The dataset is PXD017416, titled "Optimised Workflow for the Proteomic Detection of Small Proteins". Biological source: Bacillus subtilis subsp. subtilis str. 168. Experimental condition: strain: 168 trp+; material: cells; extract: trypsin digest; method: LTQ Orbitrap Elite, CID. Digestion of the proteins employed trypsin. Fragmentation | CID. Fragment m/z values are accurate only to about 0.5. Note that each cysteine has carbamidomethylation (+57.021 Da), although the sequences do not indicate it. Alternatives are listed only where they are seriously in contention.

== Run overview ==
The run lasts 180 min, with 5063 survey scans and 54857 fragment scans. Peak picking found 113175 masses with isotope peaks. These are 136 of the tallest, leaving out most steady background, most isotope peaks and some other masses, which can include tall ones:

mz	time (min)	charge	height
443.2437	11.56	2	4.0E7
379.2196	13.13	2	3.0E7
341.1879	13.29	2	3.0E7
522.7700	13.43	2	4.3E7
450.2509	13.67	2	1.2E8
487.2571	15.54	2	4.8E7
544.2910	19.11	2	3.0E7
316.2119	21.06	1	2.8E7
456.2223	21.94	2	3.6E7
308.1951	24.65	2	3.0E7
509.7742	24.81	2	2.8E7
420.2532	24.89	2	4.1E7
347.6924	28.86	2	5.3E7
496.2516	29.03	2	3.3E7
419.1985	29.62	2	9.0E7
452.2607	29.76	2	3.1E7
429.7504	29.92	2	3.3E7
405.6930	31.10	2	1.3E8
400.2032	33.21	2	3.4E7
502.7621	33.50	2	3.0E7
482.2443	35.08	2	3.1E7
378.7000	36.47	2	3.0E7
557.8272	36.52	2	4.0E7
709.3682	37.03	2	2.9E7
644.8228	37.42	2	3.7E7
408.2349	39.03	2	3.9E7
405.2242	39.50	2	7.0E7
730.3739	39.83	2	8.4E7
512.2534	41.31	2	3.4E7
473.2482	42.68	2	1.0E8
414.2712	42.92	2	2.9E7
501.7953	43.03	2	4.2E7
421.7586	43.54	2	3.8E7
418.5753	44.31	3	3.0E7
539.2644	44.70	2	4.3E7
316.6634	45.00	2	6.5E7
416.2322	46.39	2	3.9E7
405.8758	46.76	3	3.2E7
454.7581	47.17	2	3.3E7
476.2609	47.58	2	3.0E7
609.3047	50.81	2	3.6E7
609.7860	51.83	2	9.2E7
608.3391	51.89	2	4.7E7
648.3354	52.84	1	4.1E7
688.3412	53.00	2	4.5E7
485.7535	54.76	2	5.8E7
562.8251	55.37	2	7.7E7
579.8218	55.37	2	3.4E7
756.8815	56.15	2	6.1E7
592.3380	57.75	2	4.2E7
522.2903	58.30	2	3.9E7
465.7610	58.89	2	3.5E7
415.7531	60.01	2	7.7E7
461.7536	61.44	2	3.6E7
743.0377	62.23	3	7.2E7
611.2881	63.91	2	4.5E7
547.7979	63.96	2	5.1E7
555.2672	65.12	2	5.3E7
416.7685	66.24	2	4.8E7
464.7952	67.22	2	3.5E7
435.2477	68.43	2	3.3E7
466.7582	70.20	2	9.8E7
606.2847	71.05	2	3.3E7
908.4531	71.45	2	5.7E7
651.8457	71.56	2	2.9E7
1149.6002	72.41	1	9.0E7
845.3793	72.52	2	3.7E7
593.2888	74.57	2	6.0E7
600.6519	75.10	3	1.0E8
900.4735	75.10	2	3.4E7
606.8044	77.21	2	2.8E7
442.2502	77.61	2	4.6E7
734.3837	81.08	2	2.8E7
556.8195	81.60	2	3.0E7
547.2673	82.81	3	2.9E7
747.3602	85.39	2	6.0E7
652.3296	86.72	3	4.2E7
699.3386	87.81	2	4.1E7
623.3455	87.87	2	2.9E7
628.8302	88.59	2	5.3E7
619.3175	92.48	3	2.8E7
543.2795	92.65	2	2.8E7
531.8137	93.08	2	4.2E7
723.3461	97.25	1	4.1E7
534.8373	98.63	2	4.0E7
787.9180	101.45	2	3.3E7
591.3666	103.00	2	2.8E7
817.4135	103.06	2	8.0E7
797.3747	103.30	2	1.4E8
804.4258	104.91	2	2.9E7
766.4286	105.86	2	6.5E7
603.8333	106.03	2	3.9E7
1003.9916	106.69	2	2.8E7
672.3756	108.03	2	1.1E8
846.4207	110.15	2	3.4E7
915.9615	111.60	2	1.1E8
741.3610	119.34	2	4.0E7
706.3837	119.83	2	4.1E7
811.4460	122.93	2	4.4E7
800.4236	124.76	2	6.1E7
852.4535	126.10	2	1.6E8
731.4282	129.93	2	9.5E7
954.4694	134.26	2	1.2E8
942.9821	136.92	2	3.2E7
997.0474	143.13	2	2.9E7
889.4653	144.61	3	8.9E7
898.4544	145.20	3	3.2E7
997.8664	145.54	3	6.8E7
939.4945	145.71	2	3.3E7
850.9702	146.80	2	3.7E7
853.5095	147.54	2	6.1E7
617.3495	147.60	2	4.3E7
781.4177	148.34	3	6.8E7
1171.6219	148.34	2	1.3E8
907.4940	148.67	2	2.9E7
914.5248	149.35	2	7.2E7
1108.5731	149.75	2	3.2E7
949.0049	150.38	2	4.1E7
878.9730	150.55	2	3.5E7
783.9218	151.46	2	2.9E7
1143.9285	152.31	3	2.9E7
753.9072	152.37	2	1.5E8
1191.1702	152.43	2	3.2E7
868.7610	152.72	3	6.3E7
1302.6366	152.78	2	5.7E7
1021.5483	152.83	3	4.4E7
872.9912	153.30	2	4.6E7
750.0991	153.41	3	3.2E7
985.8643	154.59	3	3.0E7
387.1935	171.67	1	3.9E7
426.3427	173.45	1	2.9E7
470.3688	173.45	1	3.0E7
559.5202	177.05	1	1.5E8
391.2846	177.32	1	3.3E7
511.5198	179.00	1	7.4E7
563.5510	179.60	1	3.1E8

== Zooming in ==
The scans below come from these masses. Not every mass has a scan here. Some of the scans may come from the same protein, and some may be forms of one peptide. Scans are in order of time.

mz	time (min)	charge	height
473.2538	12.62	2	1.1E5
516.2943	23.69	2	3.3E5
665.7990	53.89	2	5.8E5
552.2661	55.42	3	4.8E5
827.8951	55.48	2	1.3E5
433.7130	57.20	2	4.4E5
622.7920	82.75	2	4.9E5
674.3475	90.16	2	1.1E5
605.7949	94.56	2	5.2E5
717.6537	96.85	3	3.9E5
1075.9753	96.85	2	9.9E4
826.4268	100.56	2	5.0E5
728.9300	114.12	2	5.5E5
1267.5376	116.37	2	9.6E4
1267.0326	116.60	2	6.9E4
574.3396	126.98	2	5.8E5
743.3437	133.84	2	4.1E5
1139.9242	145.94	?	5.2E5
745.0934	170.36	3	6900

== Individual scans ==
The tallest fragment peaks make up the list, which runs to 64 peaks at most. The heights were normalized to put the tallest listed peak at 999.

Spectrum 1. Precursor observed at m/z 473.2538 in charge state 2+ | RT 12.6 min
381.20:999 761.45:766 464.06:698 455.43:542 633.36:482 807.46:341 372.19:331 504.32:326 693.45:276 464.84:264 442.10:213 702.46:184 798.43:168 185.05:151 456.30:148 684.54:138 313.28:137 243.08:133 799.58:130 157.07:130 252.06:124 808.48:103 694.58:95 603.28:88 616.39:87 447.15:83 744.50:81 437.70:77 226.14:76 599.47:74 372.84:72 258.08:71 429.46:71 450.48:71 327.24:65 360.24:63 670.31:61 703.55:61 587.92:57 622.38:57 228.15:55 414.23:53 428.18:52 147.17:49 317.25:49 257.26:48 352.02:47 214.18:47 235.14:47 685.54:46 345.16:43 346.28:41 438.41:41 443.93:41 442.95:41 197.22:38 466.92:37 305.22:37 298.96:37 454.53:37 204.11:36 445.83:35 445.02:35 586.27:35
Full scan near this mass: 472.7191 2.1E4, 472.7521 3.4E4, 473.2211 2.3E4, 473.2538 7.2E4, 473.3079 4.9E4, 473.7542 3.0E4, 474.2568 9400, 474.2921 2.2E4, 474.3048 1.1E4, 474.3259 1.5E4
Assignment: AIQEGSNVK (almost certain, 99%)
Explained peaks:
381.20 y7^2
761.45 y7
464.06 p-18^2
633.36 y6
504.32 y5
442.10 b4
185.05 b2
313.28 b3
157.07 a2
616.39 y6-17
447.15 y4
360.24 y3
228.15 y2-18
147.17 y1
442.95 b4 M+1
586.27 b6

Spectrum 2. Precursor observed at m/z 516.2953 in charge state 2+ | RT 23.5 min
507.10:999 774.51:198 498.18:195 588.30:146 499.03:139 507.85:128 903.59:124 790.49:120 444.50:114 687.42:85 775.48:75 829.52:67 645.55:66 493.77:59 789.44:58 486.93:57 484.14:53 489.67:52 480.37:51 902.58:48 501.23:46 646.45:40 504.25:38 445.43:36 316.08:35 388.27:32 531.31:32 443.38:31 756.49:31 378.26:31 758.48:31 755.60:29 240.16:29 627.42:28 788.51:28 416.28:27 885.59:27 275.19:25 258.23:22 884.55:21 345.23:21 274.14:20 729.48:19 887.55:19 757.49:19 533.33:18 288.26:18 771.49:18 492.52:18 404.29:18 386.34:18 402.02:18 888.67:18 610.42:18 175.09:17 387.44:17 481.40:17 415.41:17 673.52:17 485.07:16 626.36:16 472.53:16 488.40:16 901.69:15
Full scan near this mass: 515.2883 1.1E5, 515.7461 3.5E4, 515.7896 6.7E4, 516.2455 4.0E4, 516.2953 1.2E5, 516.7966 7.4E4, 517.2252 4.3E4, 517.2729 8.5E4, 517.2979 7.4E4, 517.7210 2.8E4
Assignment: unidentified

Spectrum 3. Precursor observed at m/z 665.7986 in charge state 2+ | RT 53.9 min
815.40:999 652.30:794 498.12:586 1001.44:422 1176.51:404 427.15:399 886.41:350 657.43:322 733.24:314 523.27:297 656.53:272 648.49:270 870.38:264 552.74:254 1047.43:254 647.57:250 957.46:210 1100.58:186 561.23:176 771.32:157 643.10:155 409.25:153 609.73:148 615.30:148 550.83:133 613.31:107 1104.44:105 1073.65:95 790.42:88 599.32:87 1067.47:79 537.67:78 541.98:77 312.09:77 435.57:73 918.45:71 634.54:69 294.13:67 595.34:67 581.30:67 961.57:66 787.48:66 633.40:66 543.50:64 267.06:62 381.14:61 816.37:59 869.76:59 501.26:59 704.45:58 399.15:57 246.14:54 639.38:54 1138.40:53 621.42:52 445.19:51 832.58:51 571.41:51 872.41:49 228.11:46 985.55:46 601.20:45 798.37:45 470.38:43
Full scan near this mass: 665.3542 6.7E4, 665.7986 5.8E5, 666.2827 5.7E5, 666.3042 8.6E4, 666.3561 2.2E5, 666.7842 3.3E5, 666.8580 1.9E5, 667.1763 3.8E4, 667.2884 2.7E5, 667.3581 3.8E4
Assignment: ETVDAYENYAR (almost certain, 99%)
Explained peaks:
815.40 y6
652.30 y5
1001.44 y8
427.15 b4-18
886.41 y7
523.27 y4
1100.58 y9
409.25 y3
550.83 y9^2
790.42 b7-18
1067.47 b9-18
312.09 b3-18
816.37 y6 M+1
501.26 y8^2
246.14 y2
1138.40 b10-18
445.19 b4
228.11 y2-18
798.37 y6-17

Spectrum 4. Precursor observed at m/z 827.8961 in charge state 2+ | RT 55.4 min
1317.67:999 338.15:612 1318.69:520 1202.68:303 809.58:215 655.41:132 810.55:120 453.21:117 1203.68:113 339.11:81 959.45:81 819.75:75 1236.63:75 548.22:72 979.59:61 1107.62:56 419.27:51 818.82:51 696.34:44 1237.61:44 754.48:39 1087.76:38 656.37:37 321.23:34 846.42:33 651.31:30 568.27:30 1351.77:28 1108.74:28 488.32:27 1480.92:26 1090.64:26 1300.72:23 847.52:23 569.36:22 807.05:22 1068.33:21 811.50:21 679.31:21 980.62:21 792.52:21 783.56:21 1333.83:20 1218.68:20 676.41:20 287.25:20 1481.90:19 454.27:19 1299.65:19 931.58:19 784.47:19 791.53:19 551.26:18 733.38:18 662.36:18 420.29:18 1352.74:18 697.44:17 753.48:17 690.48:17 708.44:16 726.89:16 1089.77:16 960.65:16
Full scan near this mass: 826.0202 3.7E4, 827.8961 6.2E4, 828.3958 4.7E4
Assignment: FRDEQGIIQDDYR (almost certain, 99%)
Explained peaks:
1317.67 b11
338.15 y2
1318.69 b11 M+1
1202.68 b10
809.58 y6
810.55 y6 M+1
453.21 y3
1203.68 b10 M+1
959.45 b8
1236.63 y10
548.22 b4
979.59 y8
1107.62 y9
419.27 b3
696.34 y5
1237.61 y10 M+1
754.48 y12^2
321.23 y2-17
846.42 b7
568.27 y4
1351.77 y11
1108.74 y9 M+1
1090.64 y9-17
1300.72 b11-17
847.52 b7 M+1
679.31 y5-17
980.62 y8 M+1
792.52 y6-17
1218.68 y10-18
676.41 b5
287.25 b2-17
454.27 y3 M+1
1299.65 b11-18
733.38 b6
420.29 b3 M+1
1352.74 y11 M+1
697.44 y5 M+1

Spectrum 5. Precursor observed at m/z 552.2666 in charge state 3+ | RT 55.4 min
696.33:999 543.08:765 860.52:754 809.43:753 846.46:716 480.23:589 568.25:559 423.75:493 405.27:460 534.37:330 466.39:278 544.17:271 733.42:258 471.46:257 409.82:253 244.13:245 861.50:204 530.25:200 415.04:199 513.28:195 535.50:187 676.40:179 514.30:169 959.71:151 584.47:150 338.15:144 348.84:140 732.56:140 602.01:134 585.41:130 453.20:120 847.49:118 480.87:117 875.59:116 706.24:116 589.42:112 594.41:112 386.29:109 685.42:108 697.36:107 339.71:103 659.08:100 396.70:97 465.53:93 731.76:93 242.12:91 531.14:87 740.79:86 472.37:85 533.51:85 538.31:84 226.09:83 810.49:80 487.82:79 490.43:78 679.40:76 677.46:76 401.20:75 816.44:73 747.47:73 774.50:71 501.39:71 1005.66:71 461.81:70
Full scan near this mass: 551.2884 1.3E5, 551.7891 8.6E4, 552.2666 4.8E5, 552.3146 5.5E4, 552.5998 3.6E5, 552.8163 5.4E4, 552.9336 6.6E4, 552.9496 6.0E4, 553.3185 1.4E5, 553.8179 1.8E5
Same neutral mass as scan 4, at another charge and at about the same time. Recurring here: that scan's b6, b7, y2, y3, y4, y5 and y6.
Assignment: FRDEQGIIQDDYR (almost certain, 99%)
Explained peaks:
696.33 y5
809.43 y6
846.46 b7
480.23 b8^2
568.25 y4
423.75 b7^2
405.27 y6^2
733.42 b6
471.46 b8-18^2
530.25 b4-18
676.40 b5 or y11^2
338.15 y2
348.84 y5^2
602.01 b10^2
453.20 y3
847.49 b7 M+1
697.36 y5 M+1
531.14 b4-18 M+1
740.79 b12^2
810.49 y6 M+1
490.43 y8^2
679.40 y5-17
401.20 b3-18
461.81 y7^2

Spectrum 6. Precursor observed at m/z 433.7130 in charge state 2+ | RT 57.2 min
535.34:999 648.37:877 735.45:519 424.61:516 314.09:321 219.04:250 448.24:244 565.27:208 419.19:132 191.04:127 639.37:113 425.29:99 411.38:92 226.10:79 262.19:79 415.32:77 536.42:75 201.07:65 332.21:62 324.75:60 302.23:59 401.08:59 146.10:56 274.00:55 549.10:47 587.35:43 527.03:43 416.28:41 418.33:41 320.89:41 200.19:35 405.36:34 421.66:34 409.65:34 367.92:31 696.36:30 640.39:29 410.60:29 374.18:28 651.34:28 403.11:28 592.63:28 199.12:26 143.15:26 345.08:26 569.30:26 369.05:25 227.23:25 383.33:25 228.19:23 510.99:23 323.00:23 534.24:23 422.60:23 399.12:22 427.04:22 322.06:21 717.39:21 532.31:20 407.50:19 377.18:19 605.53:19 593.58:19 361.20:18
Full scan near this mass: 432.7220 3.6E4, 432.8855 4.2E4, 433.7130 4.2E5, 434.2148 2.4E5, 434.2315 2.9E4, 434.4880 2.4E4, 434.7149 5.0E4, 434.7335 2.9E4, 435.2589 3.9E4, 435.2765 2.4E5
Assignment: MSISWSR (almost certain, 99%)
Explained peaks:
535.34 y4
648.37 y5
735.45 y6
424.61 p-18^2
314.09 b3-18
219.04 b2
448.24 y3
419.19 b4
191.04 a2
262.19 y2
536.42 y4 M+1
201.07 b2-18
332.21 b3
587.35 b5-18
717.39 y6-18

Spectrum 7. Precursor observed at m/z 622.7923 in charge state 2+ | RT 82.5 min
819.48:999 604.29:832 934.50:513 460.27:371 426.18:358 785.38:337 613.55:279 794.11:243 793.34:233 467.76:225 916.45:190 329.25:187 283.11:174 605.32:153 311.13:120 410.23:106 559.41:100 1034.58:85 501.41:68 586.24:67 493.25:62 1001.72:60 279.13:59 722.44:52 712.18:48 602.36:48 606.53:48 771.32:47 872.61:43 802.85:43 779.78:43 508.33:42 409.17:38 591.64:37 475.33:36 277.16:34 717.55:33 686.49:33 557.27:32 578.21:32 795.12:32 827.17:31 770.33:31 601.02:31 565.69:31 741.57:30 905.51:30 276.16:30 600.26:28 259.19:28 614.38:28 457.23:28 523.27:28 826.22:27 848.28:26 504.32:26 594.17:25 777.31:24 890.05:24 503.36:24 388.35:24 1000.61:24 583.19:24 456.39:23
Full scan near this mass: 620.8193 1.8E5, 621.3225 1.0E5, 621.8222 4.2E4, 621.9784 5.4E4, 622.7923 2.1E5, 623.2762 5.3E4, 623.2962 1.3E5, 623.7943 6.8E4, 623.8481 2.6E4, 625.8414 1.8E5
Assignment: YFDPYVMPGR (almost certain, 99%)
Explained peaks:
819.48 y7
934.50 y8
460.27 y4
426.18 b3
785.38 b6
467.76 y8^2
916.45 b7
329.25 y3
283.11 a2
311.13 b2
410.23 y7^2
559.41 y5
722.44 y6
523.27 b4

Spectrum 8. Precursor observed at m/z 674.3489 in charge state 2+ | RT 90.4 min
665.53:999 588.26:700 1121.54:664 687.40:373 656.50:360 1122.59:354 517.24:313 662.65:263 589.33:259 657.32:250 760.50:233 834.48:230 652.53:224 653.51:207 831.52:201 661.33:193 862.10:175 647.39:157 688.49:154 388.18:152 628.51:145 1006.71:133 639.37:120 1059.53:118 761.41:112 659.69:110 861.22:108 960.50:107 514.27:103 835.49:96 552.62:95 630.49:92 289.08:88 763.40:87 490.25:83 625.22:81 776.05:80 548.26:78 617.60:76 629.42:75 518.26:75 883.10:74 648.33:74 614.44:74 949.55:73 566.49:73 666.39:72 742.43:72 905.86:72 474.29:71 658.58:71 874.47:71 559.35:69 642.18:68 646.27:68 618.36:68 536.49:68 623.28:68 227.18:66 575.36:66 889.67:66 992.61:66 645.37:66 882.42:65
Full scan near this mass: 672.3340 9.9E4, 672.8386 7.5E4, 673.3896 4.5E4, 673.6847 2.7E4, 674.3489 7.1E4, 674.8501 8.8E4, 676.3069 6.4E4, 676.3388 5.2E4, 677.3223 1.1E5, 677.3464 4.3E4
Assignment: LIDGDFVAEVNR (almost certain, 99%)
Explained peaks:
665.53 p-18^2
588.26 y5
1121.54 y10
687.40 y6
1122.59 y10 M+1
517.24 y4
589.33 y5 M+1
760.50 b7
834.48 y7
831.52 b8
661.33 b6
688.49 y6 M+1
388.18 y3
1006.71 y9
1059.53 b10
761.41 b7 M+1
960.50 b9
514.27 b5
835.49 y7 M+1
289.08 y2
518.26 y4 M+1
949.55 y8
742.43 b7-18
227.18 b2

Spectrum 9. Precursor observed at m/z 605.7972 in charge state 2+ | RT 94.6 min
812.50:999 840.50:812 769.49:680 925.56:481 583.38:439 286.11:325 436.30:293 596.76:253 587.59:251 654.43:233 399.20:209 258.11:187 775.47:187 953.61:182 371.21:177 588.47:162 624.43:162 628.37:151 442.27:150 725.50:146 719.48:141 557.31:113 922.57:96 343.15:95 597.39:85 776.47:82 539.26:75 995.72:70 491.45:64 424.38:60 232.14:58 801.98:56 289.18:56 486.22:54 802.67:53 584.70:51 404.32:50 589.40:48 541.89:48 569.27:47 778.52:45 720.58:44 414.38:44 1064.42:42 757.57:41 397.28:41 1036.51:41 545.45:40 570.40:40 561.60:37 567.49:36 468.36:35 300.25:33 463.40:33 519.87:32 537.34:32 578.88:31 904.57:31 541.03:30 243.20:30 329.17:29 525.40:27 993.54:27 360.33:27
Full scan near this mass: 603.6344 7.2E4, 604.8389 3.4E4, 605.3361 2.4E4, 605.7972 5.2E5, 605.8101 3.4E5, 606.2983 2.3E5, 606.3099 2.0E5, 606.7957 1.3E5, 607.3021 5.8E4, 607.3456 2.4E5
Assignment: AGEIADAFFNR (almost certain, 99%)
Explained peaks:
840.50 y7
769.49 y6
583.38 y4
436.30 y3
596.76 p-18^2
654.43 y5
258.11 b3
775.47 b8
953.61 y8
371.21 b4
628.37 b7
442.27 b5
557.31 b6
922.57 b9
776.47 b8 M+1
539.26 b6-18
424.38 b5-18
289.18 y2
541.89 y9^2
757.57 b8-18
1036.51 b10
904.57 b9-18

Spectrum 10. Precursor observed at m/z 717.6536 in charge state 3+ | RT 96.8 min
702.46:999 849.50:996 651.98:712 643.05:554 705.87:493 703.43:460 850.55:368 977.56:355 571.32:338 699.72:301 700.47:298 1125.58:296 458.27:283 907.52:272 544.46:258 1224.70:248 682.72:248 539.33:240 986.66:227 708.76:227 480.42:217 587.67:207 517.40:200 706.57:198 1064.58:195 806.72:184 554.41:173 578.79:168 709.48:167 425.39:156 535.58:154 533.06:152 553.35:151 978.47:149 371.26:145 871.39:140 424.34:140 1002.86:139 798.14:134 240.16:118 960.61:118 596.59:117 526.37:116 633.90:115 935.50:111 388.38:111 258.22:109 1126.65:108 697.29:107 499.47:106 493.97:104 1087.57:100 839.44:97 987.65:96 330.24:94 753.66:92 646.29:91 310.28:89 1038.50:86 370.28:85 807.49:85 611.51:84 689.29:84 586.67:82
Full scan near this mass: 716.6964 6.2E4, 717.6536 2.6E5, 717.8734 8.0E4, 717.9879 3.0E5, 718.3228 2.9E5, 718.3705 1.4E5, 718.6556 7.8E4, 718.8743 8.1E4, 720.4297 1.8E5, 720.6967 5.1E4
Assignment: FFDHVGPADTSQFYDNYK (almost certain, 99%)
Explained peaks:
702.46 y5
849.50 y6
651.98 b12^2
643.05 b12-18^2
850.55 y6 M+1
977.56 y7
544.46 b10^2
539.33 y4
986.66 b9
1064.58 y8
425.39 y6^2
535.58 b10-18^2
533.06 y8^2
978.47 y7 M+1
871.39 y15^2 or b8
424.34 y3
1002.86 y17^2 or b17^2
798.14 b14-18^2
493.97 b9^2
1087.57 b10
987.65 b9 M+1
753.66 y13^2
310.28 y2

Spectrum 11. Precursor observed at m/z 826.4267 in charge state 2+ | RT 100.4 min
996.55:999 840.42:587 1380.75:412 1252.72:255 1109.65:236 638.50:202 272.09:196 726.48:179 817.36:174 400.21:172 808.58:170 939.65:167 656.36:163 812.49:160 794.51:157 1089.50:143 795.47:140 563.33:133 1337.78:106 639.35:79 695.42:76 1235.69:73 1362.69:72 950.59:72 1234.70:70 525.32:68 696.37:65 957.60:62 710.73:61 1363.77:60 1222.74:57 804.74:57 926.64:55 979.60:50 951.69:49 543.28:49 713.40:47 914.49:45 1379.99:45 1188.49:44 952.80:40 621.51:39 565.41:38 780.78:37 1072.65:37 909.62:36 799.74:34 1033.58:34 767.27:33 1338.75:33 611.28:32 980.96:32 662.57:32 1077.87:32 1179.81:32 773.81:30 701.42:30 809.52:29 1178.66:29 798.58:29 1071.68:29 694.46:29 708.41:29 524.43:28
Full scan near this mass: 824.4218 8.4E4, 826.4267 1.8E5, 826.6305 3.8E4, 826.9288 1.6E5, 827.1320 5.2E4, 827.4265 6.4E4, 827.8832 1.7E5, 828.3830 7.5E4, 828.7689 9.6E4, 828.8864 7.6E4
Assignment: NTVDLLGVNYYQPR (almost certain, 99%)
Explained peaks:
996.55 y8
840.42 y6
1380.75 b12
1252.72 b11
1109.65 y9
638.50 b6-18
272.09 y2
726.48 y5
817.36 p-18^2
400.21 y3
939.65 y7
656.36 b6
812.49 b8
794.51 b8-18
1089.50 b10
563.33 y4
1337.78 y11
695.42 b7-18
1235.69 b11-17
1362.69 b12-18
1234.70 b11-18
525.32 b5-18
1222.74 y10
926.64 b9
979.60 y8-17
543.28 b5
713.40 b7
1072.65 b10-17
909.62 b9-17
1338.75 y11 M+1
1071.68 b10-18
708.41 y5-18

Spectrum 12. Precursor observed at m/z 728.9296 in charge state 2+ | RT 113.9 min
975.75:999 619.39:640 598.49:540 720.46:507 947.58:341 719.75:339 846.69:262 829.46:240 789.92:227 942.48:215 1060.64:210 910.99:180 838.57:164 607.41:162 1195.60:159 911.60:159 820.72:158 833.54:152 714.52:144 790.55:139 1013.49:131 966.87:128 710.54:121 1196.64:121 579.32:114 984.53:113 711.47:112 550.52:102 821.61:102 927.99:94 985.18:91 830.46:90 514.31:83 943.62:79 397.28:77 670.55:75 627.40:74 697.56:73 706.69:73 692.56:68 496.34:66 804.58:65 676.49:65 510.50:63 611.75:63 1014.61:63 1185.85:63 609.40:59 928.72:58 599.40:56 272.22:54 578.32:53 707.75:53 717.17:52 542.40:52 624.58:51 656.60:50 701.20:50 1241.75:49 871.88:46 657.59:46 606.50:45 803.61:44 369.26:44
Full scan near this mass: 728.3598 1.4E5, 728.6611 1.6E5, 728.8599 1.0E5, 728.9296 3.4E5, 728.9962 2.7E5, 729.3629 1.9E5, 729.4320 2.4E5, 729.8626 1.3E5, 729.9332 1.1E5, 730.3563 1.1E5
Assignment: IGIILNLTPSYPR (almost certain, 99%)
Explained peaks:
619.39 y5
720.46 y6
947.58 y8
719.75 p-18^2
1060.64 y9
838.57 b8
607.41 b6-17
833.54 y7
397.28 b4
510.50 b5
1185.85 b11
272.22 y2
624.58 b6
606.50 b6-18
369.26 a4

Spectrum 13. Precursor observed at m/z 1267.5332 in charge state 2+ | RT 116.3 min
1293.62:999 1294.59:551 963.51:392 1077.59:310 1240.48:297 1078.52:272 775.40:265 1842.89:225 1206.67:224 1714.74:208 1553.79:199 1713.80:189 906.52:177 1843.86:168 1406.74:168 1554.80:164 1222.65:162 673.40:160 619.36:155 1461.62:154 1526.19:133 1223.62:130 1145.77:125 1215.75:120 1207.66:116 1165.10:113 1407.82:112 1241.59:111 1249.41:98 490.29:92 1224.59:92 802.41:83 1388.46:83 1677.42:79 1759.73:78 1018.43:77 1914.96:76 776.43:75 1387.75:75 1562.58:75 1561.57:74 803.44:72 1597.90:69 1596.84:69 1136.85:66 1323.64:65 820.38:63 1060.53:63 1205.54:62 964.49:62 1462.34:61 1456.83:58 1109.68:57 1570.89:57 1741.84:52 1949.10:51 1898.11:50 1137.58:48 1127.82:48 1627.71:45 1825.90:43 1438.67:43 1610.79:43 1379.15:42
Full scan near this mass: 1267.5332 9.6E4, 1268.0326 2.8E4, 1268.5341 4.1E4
Assignment: ENYGNIECFISENGMGVEGEER with an M+1 precursor (highly likely, 95%)
Explained peaks:
1293.62 y12
1294.59 y12 M+1
963.51 y9
1077.59 y10
1240.48 b10
775.40 y7
1842.89 y16
1206.67 y11
1714.74 y15 M+1
1553.79 y14
1713.80 y15
906.52 y8
1843.86 y16 M+1
1406.74 y13
1554.80 y14 M+1
1222.65 b10-18
673.40 b6-18
619.36 y5
1145.77 y20^2
1207.66 y11 M+1
1407.82 y13 M+1
1241.59 b10 M+1
490.29 y4
802.41 b7-18
1914.96 b17
776.43 y7 M+1
820.38 b7
1060.53 y10-17
964.49 y9 M+1
1456.83 b12
1570.89 b13
1741.84 b15-17
1627.71 b14
1825.90 y16-17
1438.67 b12-18
1610.79 b14-17

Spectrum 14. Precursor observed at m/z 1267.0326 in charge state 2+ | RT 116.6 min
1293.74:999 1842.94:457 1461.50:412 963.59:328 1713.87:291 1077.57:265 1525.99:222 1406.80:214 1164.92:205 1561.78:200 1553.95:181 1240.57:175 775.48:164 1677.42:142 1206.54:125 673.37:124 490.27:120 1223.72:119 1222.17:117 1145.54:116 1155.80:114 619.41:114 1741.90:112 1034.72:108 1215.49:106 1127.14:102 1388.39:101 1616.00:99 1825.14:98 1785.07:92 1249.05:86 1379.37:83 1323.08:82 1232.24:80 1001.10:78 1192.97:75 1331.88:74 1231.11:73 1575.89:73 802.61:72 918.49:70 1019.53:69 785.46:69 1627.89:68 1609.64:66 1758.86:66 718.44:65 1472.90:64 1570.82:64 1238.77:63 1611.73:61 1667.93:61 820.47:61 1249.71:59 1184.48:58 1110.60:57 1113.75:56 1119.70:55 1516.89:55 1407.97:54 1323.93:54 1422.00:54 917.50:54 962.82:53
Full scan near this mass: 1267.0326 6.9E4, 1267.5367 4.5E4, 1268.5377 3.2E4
Assignment: ENYGNIECFISENGMGVEGEER (almost certain, 99%)
Explained peaks:
1293.74 y12
1842.94 y16
963.59 y9
1713.87 y15
1077.57 y10
1406.80 y13
1553.95 y14
1240.57 b10
775.48 y7
1206.54 y11
673.37 b6-18
490.27 y4
1223.72 b10-17
1145.54 y20^2
619.41 y5
1741.90 b15-17
802.61 b7-18
1627.89 b14
1758.86 b15
718.44 y6
1570.82 b13
820.47 b7
1110.60 b9-17
1407.97 y13 M+1

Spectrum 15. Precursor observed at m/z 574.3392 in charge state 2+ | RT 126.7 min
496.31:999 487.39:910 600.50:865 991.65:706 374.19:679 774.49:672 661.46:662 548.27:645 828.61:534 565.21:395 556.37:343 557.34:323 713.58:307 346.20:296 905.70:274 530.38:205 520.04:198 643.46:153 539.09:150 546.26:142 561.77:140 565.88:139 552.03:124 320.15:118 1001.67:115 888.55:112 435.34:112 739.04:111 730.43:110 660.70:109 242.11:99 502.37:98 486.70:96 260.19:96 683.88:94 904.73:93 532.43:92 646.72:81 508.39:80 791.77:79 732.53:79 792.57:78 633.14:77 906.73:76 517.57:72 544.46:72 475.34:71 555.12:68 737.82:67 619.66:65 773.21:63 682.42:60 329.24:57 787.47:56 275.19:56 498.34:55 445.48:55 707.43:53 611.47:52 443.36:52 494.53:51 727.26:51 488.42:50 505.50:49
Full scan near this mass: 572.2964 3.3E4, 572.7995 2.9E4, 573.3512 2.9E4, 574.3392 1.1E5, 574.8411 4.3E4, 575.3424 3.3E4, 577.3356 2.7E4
Assignment: GVYDILINLK (almost certain, 99%)
Explained peaks:
496.31 y8^2
487.39 y4
600.50 y5
991.65 y8
374.19 y3
774.49 b7
661.46 b6
548.27 b5
828.61 y7
565.21 p-18^2
713.58 y6
530.38 b5-18
643.46 b6-18
320.15 b3
1001.67 b9
888.55 b8
435.34 b4
260.19 y2
488.42 y4 M+1

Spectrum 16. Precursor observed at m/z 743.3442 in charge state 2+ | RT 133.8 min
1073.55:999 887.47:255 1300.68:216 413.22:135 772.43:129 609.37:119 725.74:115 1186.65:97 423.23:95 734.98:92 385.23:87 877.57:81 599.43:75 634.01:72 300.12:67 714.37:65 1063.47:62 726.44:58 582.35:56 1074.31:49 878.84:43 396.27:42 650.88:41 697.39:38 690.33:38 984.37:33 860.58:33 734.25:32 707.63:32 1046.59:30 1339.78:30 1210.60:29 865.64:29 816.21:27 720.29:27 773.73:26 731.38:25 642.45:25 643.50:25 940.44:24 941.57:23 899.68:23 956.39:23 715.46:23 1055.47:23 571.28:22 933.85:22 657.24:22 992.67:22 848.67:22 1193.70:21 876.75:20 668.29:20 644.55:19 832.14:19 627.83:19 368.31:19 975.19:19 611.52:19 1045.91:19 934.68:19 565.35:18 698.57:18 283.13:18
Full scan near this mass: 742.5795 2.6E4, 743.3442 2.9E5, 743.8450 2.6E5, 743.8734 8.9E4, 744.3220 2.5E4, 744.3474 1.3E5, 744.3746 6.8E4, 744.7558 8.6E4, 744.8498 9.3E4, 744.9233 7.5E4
Assignment: GQNIWDYWFEK (almost certain, 99%)
Explained peaks:
1073.55 y7
887.47 y6
1300.68 y9
413.22 b4
772.43 y5
609.37 y4
1186.65 y8
423.23 y3
385.23 a4
877.57 b7
599.43 b5
300.12 b3
714.37 b6
1063.47 b8
582.35 b5-17
396.27 b4-17
650.88 y9^2
697.39 b6-17
1046.59 b8-17
1339.78 b10
1210.60 b9
715.46 b6 M+1
1055.47 y7-18
1193.70 b9-17
698.57 b6-17 M+1
283.13 b3-17

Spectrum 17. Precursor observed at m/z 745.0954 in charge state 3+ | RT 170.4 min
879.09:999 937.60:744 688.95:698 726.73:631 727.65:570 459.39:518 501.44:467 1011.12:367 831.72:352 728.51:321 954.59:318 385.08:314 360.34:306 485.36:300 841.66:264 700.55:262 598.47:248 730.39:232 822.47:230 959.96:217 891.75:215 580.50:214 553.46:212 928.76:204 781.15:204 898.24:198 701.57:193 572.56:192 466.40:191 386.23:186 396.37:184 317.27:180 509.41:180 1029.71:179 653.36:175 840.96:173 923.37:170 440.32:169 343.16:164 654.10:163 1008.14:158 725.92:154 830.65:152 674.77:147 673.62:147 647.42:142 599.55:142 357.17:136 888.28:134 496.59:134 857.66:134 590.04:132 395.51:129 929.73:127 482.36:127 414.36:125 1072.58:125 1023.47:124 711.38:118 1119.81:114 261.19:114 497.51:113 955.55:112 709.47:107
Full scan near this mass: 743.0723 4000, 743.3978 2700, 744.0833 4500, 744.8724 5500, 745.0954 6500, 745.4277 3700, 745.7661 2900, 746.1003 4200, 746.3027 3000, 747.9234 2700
Assignment: no reliable match

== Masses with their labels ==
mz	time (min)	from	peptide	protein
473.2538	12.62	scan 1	AIQEGSNVK	gmuD
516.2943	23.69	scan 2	unknown	-
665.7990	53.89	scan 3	ETVDAYENYAR	gmuD
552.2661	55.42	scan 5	FRDEQGIIQDDYR	gmuD
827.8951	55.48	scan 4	FRDEQGIIQDDYR	gmuD
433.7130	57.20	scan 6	MSISWSR	gmuD
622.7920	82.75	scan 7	YFDPYVMPGR	gmuD
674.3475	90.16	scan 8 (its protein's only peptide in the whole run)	LIDGDFVAEVNR	sirC (rests on one peptide)
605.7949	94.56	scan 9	AGEIADAFFNR	gmuD
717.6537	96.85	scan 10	FFDHVGPADTSQFYDNYK	gmuD
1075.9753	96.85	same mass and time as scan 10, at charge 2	FFDHVGPADTSQFYDNYK	gmuD
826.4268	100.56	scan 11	NTVDLLGVNYYQPR	gmuD
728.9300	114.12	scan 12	IGIILNLTPSYPR	gmuD
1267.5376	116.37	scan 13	ENYGNIECFISENGMGVEGEER with an M+1 precursor	gmuD
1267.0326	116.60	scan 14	ENYGNIECFISENGMGVEGEER	gmuD
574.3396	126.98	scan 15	GVYDILINLK	gmuD
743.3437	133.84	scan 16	GQNIWDYWFEK	gmuD
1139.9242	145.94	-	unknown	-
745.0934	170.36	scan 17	unknown	-

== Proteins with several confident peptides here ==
- Scans 1, 3, 4, 5, 6, 7, 9, 10, 11, 12, 13, 14, 15 and 16: 12 peptides of 6-phospho-beta-glucosidase GmuD (gmuD, O05508). These scans cover residues 34-44, 49-66, 82-88, 142-152, 221-233, 242-252, 291-304, 324-333, 347-391 and 405-413 of its 465 residues.